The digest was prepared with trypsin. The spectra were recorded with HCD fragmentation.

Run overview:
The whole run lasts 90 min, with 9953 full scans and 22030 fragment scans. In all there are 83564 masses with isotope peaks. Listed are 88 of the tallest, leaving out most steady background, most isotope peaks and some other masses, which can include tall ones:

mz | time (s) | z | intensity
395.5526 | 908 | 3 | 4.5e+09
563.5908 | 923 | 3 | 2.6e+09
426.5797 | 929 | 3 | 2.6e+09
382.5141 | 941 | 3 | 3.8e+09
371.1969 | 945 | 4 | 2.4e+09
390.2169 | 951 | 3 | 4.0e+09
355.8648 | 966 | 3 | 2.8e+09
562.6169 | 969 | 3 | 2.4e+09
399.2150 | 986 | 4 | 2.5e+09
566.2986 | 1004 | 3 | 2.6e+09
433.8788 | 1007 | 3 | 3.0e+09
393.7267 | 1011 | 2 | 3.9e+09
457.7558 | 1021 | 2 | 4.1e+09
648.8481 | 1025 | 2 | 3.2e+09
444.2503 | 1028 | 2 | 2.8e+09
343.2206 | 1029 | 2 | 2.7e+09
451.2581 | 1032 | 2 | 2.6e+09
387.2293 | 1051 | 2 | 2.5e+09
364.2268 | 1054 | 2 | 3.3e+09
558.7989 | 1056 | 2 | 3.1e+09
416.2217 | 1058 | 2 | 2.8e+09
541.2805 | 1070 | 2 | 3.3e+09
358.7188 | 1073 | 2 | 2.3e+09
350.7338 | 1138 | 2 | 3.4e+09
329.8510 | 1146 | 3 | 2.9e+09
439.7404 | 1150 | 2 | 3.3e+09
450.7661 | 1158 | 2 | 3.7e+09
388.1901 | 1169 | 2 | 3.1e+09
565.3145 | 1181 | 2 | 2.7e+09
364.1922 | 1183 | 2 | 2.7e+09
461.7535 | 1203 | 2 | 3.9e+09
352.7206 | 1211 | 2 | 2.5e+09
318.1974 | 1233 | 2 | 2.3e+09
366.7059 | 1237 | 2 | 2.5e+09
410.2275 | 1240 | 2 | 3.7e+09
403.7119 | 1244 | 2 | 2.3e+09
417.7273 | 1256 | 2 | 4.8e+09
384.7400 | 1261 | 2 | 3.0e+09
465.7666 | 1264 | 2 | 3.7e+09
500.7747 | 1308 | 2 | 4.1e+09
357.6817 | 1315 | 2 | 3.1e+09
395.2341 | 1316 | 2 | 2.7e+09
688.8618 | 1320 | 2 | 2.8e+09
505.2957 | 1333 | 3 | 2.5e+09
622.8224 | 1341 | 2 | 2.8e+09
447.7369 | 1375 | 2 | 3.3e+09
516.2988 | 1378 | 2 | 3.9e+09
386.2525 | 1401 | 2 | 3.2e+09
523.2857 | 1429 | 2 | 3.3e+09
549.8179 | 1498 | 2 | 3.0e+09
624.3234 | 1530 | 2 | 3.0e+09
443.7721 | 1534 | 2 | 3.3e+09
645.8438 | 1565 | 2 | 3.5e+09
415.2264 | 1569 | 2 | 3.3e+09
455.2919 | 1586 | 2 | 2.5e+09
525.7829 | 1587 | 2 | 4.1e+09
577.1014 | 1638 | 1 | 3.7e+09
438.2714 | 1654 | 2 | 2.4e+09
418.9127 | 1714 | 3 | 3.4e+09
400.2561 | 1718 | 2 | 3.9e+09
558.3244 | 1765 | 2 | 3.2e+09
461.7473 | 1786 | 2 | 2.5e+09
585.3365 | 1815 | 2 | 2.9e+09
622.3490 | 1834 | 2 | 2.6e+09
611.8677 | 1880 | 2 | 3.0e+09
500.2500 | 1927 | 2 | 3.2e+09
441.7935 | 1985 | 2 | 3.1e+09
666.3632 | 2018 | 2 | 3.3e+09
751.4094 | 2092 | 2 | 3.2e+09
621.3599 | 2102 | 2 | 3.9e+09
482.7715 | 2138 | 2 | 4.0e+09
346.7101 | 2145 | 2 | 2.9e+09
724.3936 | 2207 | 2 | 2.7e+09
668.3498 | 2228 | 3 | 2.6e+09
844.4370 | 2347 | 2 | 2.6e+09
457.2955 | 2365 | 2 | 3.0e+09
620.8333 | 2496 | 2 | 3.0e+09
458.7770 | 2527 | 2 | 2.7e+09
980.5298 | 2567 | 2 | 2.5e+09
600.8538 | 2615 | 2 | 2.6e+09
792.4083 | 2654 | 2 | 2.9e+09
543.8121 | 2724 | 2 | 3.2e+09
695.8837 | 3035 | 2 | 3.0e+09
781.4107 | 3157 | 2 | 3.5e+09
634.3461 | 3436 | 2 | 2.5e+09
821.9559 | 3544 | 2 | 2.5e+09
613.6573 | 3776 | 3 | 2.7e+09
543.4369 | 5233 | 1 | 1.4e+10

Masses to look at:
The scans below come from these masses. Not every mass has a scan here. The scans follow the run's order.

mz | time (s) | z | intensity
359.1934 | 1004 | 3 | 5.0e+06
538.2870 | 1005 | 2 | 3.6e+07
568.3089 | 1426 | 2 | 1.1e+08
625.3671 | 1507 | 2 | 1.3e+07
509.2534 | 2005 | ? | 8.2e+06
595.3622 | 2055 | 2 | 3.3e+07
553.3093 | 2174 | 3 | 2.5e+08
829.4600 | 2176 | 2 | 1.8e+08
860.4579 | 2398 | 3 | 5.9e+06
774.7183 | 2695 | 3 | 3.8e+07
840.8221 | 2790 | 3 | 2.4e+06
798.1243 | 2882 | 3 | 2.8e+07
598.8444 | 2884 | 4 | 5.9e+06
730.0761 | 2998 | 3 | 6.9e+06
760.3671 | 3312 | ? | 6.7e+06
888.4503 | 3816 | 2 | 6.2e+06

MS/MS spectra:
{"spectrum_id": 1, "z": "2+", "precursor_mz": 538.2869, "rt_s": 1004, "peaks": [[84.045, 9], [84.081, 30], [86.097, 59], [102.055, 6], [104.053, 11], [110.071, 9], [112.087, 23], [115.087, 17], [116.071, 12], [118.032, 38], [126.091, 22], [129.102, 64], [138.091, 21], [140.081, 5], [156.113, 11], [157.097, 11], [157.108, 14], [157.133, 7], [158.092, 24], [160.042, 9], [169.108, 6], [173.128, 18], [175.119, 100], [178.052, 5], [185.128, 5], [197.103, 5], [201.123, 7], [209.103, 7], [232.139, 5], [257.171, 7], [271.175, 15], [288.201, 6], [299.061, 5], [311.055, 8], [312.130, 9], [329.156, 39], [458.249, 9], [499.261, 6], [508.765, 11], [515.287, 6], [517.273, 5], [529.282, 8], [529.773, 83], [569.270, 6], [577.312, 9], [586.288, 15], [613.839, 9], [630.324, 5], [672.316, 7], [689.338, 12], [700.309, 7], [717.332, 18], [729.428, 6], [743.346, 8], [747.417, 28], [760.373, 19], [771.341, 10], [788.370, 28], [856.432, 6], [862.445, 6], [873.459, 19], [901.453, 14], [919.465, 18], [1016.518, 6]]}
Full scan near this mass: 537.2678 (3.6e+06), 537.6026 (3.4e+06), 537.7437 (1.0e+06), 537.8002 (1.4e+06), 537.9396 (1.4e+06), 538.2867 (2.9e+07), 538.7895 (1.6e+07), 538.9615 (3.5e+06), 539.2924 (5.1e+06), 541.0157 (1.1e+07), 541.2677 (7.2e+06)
Interpretation: RGDK[+42.0106]SMALR (0.90)
Peak assignments:
- y1, 175.119
- y2, 288.201
- y5, 577.312
- y6, 747.417
- y7, 862.445
- y8, 919.465
- b3, 329.156
- b4, 499.261
- b5, 586.288
- b6, 717.332
- b7, 788.370
- b8, 901.453
- y1-18, 157.108
- y1-17, 158.092
- y2-17, 271.175
- b2-17, 197.103
- b3-17, 312.130
- b5-17, 569.270
- b6-17, 700.309
- b7-17, 771.341
- a6, 689.338
- a7, 760.373
- a8, 873.459
- prec-18^2, 529.282
- prec-17^2, 529.773
- int. AL-28, 157.133
- int. AL, 185.128
- imm L/I, 86.097
- imm M, 104.053
- imm R-17, 112.087
- imm K(ac)-17, 126.091

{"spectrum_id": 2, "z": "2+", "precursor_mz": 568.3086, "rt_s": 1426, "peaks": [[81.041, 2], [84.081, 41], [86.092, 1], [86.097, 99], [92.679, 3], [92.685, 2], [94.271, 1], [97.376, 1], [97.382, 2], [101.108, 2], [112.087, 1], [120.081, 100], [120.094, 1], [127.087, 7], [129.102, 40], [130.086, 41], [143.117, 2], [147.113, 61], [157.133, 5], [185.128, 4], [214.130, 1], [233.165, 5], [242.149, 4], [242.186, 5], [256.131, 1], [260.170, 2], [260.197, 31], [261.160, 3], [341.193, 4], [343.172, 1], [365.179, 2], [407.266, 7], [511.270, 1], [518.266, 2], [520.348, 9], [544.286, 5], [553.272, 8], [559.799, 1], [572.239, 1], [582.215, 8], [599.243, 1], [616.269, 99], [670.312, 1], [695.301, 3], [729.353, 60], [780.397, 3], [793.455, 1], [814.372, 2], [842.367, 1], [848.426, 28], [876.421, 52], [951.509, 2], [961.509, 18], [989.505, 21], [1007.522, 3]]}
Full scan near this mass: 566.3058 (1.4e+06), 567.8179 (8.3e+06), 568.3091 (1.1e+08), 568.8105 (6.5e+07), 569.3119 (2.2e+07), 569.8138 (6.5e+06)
Interpretation: [+57.0215]-REGTDLFLK (0.50); else RE[+57.0215]GTDLFLK (0.15); else REGTD[+57.0215]LFLK (0.05)
The site of the modification is ambiguous.
Peak assignments, assuming the first:
- y1, 147.113
- y2, 260.197
- y3, 407.266
- y4, 520.348
- b1, 214.130
- b2, 343.172
- b5, 616.269
- b6, 729.353
- b6^2, 365.179
- b7, 876.421
- b8, 989.505
- y1-18, 129.102
- y1-17, 130.086
- y2-18, 242.186
- b5-17, 599.243
- a7, 848.426
- a8, 961.509
- prec-17^2, 559.799
- int. LF-28, 233.165
- int. LF, 261.160
- imm K-17, 84.081
- imm L/I, 86.097
- imm K, 101.108
- imm R-17, 112.087
- imm F, 120.081

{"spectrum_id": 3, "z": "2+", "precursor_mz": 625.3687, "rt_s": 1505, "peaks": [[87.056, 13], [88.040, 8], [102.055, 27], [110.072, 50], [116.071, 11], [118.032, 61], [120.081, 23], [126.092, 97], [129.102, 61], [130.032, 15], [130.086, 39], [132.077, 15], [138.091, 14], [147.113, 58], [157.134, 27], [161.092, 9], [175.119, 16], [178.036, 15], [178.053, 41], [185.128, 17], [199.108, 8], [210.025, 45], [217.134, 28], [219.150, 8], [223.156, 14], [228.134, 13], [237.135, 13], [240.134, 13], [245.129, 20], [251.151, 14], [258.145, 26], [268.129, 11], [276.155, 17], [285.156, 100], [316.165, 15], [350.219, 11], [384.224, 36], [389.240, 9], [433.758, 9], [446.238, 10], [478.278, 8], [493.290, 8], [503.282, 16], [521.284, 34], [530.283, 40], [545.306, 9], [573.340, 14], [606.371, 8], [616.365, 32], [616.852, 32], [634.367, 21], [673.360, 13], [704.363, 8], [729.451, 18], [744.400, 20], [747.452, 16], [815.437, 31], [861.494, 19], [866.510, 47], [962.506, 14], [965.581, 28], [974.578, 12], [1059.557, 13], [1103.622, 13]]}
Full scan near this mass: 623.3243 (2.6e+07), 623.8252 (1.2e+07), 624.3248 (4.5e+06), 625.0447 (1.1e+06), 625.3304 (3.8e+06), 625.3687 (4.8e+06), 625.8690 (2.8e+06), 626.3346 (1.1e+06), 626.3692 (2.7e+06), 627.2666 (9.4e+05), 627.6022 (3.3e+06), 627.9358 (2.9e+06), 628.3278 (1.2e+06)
Interpretation: NK[+42.0106]VHIINLEK (0.75); else [+42.0106]-NKVHIINLEK (0.15)
The site of the modification is ambiguous.
Peak assignments, assuming the first:
- y1, 147.113
- y2, 276.155
- y3, 389.240
- y4, 503.282
- y5, 616.365
- y6, 729.451
- y7, 866.510
- y7^2, 433.758
- y8, 965.581
- b2, 285.156
- b3, 384.224
- b4, 521.284
- b5, 634.367
- b6, 747.452
- b7, 861.494
- b8, 974.578
- b9, 1103.622
- y1-18, 129.102
- y1-17, 130.086
- y2-18, 258.145
- b2-17, 268.129
- a1, 87.056
- a4, 493.290
- a5, 606.371
- prec-17^2, 616.852
- int. HI-28, 223.156
- int. IN, 228.134
- int. VH, 237.135
- int. HI, 251.151
- int. VHI, 350.219
- int. HIIN, 478.278
- imm E, 102.055
- imm H, 110.072
- imm K(ac)-17, 126.092

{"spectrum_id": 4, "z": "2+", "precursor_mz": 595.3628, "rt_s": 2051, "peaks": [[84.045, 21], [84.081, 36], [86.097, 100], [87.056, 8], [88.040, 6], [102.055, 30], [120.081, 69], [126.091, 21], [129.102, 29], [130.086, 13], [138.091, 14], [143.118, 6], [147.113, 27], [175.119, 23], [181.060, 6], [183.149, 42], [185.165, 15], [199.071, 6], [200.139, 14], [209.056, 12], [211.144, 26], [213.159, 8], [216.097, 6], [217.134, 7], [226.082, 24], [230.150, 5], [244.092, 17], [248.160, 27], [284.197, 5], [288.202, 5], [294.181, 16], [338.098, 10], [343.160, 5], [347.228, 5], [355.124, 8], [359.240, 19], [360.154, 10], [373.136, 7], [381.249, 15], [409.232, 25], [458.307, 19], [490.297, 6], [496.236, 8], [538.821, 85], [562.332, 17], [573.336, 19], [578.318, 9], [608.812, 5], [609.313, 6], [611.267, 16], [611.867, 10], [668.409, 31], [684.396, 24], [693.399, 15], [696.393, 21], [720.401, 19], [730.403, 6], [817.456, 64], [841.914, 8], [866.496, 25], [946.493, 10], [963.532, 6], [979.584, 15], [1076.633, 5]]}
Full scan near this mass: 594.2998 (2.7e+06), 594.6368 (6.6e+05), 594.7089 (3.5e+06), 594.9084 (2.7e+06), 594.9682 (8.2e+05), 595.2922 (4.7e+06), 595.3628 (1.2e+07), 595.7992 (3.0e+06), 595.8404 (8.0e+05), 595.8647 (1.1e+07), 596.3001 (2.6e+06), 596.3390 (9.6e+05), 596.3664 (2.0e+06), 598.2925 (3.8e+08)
Interpretation: LPIK[+42.0106]TTFVTK (0.90)
Peak assignments:
- y1, 147.113
- y2, 248.160
- y3, 347.228
- y6, 696.393
- y7, 866.496
- y8, 979.584
- y8^2, 490.297
- y9, 1076.633
- y9^2, 538.821
- b2, 211.144
- y1-18, 129.102
- y1-17, 130.086
- y2-18, 230.150
- y5-17, 578.318
- a2, 183.149
- int. IK[+42.0106], 284.197
- int. PIK[+42.0106], 381.249
- imm K-17, 84.081
- imm L/I, 86.097
- imm F, 120.081
- imm K(ac)-17, 126.091
- imm K(ac), 143.118

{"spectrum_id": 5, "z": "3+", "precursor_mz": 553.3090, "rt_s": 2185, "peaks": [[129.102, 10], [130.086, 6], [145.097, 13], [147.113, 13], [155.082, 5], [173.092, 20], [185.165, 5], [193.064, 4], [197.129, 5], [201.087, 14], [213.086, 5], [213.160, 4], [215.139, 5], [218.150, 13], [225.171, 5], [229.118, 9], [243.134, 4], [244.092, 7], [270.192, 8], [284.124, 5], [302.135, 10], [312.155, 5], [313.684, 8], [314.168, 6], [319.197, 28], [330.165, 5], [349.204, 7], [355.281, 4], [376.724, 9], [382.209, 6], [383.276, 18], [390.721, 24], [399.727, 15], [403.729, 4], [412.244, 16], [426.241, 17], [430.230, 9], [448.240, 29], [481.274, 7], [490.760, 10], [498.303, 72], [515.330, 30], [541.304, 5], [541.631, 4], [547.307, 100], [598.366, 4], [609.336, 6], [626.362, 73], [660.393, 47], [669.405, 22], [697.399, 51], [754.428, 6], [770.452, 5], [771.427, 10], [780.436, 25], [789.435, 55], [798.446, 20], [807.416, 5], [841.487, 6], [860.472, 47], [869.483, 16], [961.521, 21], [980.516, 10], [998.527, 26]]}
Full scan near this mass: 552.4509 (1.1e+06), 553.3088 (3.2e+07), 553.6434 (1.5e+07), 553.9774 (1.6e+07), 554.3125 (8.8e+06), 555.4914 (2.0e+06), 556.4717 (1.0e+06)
Interpretation: RLIDQATAEIVETAK (0.99)
Peak assignments:
- y1, 147.113
- y2, 218.150
- y3, 319.197
- y4, 448.240
- y5, 547.307
- y6, 660.393
- y7, 789.435
- y8, 860.472
- y9, 961.521
- b2, 270.192
- b3, 383.276
- b4, 498.303
- b5, 626.362
- b5^2, 313.684
- b6, 697.399
- b6^2, 349.204
- b7, 798.446
- b7^2, 399.727
- b8, 869.483
- b9, 998.527
- y1-18, 129.102
- y1-17, 130.086
- y4-18, 430.230
- y7-18, 771.427
- b4-17, 481.274
- b5-17, 609.336
- b7-18, 780.436
- b7-18^2, 390.721
- b8-18^2, 426.241
- b9-18, 980.516
- b9-18^2, 490.760
- a3, 355.281
- a5, 598.366
- a6, 669.405
- a7, 770.452
- a8, 841.487
- int. AT-28, 145.097
- int. AT-18, 155.082
- int. AT, 173.092
- int. IV-28, 185.165
- int. AE, 201.087
- int. IV, 213.160
- int. EI-28, 215.139
- int. ID, 229.118
- int. EI, 243.134
- int. DQ, 244.092
- int. TAE-18, 284.124
- int. TAE, 302.135
- int. VET-18, 312.155
- int. AEI, 314.168
- int. VET, 330.165

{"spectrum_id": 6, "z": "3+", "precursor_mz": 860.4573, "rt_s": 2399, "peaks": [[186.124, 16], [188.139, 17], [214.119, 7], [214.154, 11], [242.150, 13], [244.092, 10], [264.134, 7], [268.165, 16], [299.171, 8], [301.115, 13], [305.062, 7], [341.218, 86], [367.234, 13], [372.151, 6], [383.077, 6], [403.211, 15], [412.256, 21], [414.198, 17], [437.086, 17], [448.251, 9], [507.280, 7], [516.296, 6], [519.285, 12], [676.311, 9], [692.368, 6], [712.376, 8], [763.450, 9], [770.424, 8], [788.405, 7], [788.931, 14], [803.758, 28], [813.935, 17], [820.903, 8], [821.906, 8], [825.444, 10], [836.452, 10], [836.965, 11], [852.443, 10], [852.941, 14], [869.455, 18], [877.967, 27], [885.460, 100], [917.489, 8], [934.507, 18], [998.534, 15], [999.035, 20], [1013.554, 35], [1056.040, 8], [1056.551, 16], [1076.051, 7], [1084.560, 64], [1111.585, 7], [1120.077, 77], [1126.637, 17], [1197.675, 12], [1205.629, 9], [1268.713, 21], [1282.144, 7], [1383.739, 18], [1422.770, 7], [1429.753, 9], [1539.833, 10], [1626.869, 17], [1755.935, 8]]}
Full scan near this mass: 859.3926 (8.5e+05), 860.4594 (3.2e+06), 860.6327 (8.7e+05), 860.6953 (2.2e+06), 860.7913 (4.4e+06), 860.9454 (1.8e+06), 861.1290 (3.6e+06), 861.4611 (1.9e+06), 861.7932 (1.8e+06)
Interpretation: GLK[+42.0106]AGDQIQSGVDAAIKPGNTLPMR (0.90)
Peak assignments:
- y3, 403.211
- y4, 516.296
- y7, 788.405
- y8, 885.460
- y9, 1013.554
- y9^2, 507.280
- y10, 1126.637
- y11, 1197.675
- y12, 1268.713
- y13, 1383.739
- y13^2, 692.368
- y15, 1539.833
- y15^2, 770.424
- y16, 1626.869
- y16^2, 813.935
- y17^2, 877.967
- y18^2, 934.507
- y19^2, 998.534
- y20^2, 1056.040
- y21^2, 1084.560
- y22^2, 1120.077
- y23^3, 803.758
- b3, 341.218
- b4, 412.256
- b8, 825.444
- y17-17^2, 869.455
- y21-17^2, 1076.051
- int. K[+42.0106]A-28, 214.154
- int. K[+42.0106]A, 242.150
- int. DQ, 244.092
- int. K[+42.0106]AG, 299.171
- int. GDQ, 301.115
- int. AGDQ, 372.151
- int. K[+42.0106]AGD, 414.198
- y19^2 isotope, 999.035

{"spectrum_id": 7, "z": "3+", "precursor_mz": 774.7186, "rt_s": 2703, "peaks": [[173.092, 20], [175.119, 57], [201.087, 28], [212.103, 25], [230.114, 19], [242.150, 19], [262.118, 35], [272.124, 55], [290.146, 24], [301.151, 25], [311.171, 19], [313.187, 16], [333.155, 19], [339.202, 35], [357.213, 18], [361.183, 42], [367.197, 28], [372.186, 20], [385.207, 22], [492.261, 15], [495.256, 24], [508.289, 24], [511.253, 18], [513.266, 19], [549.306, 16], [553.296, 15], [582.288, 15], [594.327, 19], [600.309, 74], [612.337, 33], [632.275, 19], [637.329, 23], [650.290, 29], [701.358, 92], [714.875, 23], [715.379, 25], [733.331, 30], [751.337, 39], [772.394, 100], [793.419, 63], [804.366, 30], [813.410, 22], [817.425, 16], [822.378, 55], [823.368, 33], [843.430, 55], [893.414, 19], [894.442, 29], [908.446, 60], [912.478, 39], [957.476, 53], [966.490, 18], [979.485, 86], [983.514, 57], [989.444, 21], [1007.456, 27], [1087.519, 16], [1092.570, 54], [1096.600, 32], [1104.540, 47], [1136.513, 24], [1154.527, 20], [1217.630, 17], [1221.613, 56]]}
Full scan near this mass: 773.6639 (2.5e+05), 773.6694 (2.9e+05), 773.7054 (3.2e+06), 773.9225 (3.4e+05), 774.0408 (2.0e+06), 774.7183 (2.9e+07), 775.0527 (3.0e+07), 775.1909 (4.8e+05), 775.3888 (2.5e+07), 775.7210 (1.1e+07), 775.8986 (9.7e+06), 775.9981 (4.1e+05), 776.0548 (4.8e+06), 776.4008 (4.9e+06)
Interpretation: none found
Several fragments fit a peptide of similar m/z: GATVELADGVEGYLR (2+), giving y1 175.119, b3 230.114, y4 508.289, y5 637.329, y7 793.419, y8 908.446, y9 979.485, y10 1092.570, y11 1221.613

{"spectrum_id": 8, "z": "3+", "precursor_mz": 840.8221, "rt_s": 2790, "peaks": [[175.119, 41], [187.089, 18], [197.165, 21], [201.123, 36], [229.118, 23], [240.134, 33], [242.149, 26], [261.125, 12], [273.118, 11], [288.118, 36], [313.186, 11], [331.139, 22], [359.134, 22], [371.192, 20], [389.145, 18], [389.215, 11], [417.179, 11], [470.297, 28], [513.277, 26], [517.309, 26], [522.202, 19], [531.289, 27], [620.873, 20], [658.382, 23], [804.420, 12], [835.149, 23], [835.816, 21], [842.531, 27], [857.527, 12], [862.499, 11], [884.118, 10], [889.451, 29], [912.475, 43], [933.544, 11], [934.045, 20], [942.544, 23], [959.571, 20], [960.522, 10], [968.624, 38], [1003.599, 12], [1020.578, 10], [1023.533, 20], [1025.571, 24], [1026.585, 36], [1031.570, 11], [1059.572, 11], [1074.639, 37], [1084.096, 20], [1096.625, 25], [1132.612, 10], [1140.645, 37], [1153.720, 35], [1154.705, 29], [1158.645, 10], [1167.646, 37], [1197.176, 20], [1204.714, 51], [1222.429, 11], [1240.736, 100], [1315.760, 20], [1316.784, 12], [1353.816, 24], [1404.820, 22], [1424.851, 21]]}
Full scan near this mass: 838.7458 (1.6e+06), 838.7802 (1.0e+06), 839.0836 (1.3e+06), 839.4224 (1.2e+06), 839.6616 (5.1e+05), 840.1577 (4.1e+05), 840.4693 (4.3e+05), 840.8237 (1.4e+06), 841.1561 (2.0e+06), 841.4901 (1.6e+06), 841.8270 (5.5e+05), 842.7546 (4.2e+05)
Interpretation: KLLDNAAADLAAISGQKPLITK[+42.0106]AR (0.85)
Peak assignments:
- y1, 175.119
- y4, 517.309
- y8, 968.624
- y10, 1153.720
- y11, 1240.736
- y11^2, 620.873
- y12, 1353.816
- y13, 1424.851
- y16^2, 862.499
- y18^2, 933.544
- b4, 470.297
- b9, 912.475
- b10, 1025.571
- b10^2, 513.277
- b12, 1167.646
- prec-17^3, 835.149
- int. SGQ, 273.118
- int. AADL, 371.192
- y18^2 isotope, 934.045

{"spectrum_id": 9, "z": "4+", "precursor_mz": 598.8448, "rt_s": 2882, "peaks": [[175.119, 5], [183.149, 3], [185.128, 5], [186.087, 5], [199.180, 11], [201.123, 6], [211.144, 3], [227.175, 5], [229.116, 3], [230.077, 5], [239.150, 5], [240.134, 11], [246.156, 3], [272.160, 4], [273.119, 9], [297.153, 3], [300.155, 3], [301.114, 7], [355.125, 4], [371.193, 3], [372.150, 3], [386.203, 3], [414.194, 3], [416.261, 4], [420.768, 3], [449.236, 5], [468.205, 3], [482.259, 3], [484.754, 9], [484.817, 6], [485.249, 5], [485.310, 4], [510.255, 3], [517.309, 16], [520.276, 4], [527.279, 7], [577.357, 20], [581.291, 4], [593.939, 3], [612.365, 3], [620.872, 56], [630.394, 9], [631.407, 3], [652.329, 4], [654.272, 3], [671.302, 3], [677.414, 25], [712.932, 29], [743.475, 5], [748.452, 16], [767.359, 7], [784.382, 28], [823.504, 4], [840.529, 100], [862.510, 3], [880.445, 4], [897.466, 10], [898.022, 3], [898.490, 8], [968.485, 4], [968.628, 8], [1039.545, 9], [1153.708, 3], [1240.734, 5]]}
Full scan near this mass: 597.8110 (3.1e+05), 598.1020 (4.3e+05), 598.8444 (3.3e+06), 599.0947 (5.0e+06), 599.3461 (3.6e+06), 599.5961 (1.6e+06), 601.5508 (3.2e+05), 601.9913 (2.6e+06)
Against scan 8, the neutral mass is about 128.09 Da lighter. Recurring here: scan 8's y1, y4, y8, y10, y11, y11^2 and y16^2. Shifted by that mass: that scan's b9 to 784.382 (b8 here), b10 to 897.466 (b9 here), b12 to 1039.545 (b11 here).
Interpretation: LLDNAAADLAAISGQKPLITK[+42.0106]AR (0.90)
Peak assignments:
- y1, 175.119
- y2, 246.156
- y3, 416.261
- y4, 517.309
- y5, 630.394
- y6, 743.475
- y7, 840.529
- y7^2, 420.768
- y8, 968.628
- y8^2, 484.817
- y10, 1153.708
- y10^2, 577.357
- y11, 1240.734
- y11^2, 620.872
- y12^2, 677.414
- y13^2, 712.932
- y14^2, 748.452
- y16^2, 862.510
- y17^2, 898.022
- b2, 227.175
- b5, 527.279
- b8, 784.382
- b9, 897.466
- b11, 1039.545
- y7-17, 823.504
- y11-17^2, 612.365
- b5-17, 510.255
- b6-17, 581.291
- b7-17, 652.329
- b8-17, 767.359
- b9-17, 880.445
- a2, 199.180
- int. PL-28, 183.149
- int. LA, 185.128
- int. NA, 186.087
- int. IS, 201.123
- int. PL, 211.144
- int. LD, 229.116
- int. DN, 230.077
- int. TK[+42.0106], 272.160
- int. SGQ, 273.119
- int. ADL, 300.155
- int. DNA, 301.114
- int. AADL, 371.193
- int. DNAA, 372.150
- int. ISGQ, 386.203

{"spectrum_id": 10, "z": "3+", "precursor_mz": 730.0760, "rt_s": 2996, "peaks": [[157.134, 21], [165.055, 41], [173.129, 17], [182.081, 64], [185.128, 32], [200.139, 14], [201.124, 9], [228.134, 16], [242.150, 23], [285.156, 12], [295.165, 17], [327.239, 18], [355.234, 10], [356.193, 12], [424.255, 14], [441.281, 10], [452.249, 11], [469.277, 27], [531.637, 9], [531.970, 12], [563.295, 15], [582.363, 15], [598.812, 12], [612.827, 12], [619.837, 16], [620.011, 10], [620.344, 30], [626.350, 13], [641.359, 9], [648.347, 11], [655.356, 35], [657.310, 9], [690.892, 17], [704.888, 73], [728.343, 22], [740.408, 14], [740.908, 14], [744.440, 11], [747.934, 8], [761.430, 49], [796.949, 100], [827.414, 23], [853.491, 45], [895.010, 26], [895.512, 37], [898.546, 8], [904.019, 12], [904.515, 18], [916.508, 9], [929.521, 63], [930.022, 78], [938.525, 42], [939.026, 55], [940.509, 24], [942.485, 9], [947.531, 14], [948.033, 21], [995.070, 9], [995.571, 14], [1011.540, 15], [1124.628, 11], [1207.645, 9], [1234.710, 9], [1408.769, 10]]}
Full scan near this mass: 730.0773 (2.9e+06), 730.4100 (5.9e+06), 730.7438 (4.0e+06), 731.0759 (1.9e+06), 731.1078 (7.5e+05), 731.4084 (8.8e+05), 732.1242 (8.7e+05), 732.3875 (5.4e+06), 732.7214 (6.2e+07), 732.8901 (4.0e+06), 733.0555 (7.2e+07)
Interpretation: IAGINIPDHK[+42.0106]HAVIALTSIY (0.99)
Peak assignments:
- y1, 182.081
- y2, 295.165
- b2, 185.128
- b3, 242.150
- b4, 355.234
- b5, 469.277
- b6, 582.363
- b11^2, 619.837
- b12^2, 655.356
- b13, 1408.769
- b13^2, 704.888
- b14^2, 761.430
- b15^2, 796.949
- b16^2, 853.491
- b17^2, 904.019
- b18^2, 947.531
- b5-17, 452.249
- b17-18^2, 895.010
- b18-18^2, 938.525
- b18-17^2, 939.026
- b19-18^2, 995.070
- a2, 157.134
- a4, 327.239
- a5, 441.281
- int. SI-28, 173.129
- int. IN-28, 200.139
- int. SI, 201.124
- int. IN, 228.134
- int. GIN, 285.156
- int. AGIN, 356.193
- int. PDHK[+42.0106]H, 657.310
- int. PDHK[+42.0106]HA, 728.343
- b17-18^2 isotope, 895.512
- b17^2 isotope, 904.515
- b18^2 isotope, 948.033
- b19-18^2 isotope, 995.571

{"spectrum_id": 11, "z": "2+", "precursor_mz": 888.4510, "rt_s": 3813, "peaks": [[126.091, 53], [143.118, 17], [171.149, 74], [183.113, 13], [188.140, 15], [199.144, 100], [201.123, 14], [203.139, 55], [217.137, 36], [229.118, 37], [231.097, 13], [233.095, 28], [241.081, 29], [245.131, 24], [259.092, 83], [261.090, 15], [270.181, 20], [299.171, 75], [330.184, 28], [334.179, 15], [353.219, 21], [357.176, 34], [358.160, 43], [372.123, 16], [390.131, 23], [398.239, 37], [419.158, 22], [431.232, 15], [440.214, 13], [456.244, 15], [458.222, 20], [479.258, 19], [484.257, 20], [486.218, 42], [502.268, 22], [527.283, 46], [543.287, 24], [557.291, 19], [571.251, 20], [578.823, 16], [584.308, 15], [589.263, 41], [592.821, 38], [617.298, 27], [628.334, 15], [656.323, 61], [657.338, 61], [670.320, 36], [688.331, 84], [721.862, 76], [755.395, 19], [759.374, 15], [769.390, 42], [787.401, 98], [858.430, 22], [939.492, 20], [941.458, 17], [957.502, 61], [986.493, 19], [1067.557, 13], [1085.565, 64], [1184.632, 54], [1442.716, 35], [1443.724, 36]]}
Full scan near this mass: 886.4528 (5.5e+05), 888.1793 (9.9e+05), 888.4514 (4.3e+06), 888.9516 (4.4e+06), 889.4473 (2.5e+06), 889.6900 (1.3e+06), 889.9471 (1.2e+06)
Interpretation: VVMTADAVK[+42.0106]QVEEMLA (0.90)
Peak assignments:
- y2, 203.139
- y3, 334.179
- b2, 199.144
- b3, 330.184
- b4, 431.232
- b5, 502.268
- b6, 617.298
- b7, 688.331
- b8, 787.401
- b9, 957.502
- b9^2, 479.258
- b10, 1085.565
- b10^2, 543.287
- b11, 1184.632
- b11^2, 592.821
- b12^2, 657.338
- b13, 1442.716
- b13^2, 721.862
- b5-18, 484.257
- b7-18, 670.320
- b8-18, 769.390
- b9-18, 939.492
- b10-18, 1067.557
- b11-17^2, 584.308
- a2, 171.149
- int. VE-28, 201.123
- int. ML-28, 217.137
- int. VE, 229.118
- int. EE-28, 231.097
- int. MT, 233.095
- int. EE-18, 241.081
- int. ML, 245.131
- int. EE, 259.092
- int. EM, 261.090
- int. VK[+42.0106], 270.181
- int. K[+42.0106]Q, 299.171
- int. QVE, 357.176
- int. VEE, 358.160
- int. EEM-18, 372.123
- int. EEM, 390.131
- int. VK[+42.0106]Q, 398.239
- int. MTAD, 419.158
- int. DAVK[+42.0106], 456.244
- int. QVEE, 486.218
- int. K[+42.0106]QVE, 527.283
- imm K(ac)-17, 126.091
- imm K(ac), 143.118
- b13 isotope, 1443.724

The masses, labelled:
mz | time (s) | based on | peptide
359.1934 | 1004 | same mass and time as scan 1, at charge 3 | RGDK[+42.0106]SMALR
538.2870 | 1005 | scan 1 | RGDK[+42.0106]SMALR
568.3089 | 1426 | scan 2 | [+57.0215]-REGTDLFLK (only a guess)
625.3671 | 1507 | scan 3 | NK[+42.0106]VHIINLEK (site uncertain)
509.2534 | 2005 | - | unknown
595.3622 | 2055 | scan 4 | LPIK[+42.0106]TTFVTK
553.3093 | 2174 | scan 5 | RLIDQATAEIVETAK
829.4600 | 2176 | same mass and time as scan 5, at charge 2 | RLIDQATAEIVETAK
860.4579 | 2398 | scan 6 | GLK[+42.0106]AGDQIQSGVDAAIKPGNTLPMR
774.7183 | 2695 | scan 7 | unknown
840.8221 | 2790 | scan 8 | KLLDNAAADLAAISGQKPLITK[+42.0106]AR
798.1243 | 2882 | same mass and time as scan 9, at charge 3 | LLDNAAADLAAISGQKPLITK[+42.0106]AR
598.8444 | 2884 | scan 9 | LLDNAAADLAAISGQKPLITK[+42.0106]AR
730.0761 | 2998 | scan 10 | IAGINIPDHK[+42.0106]HAVIALTSIY
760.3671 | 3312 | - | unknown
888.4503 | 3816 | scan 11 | VVMTADAVK[+42.0106]QVEEMLA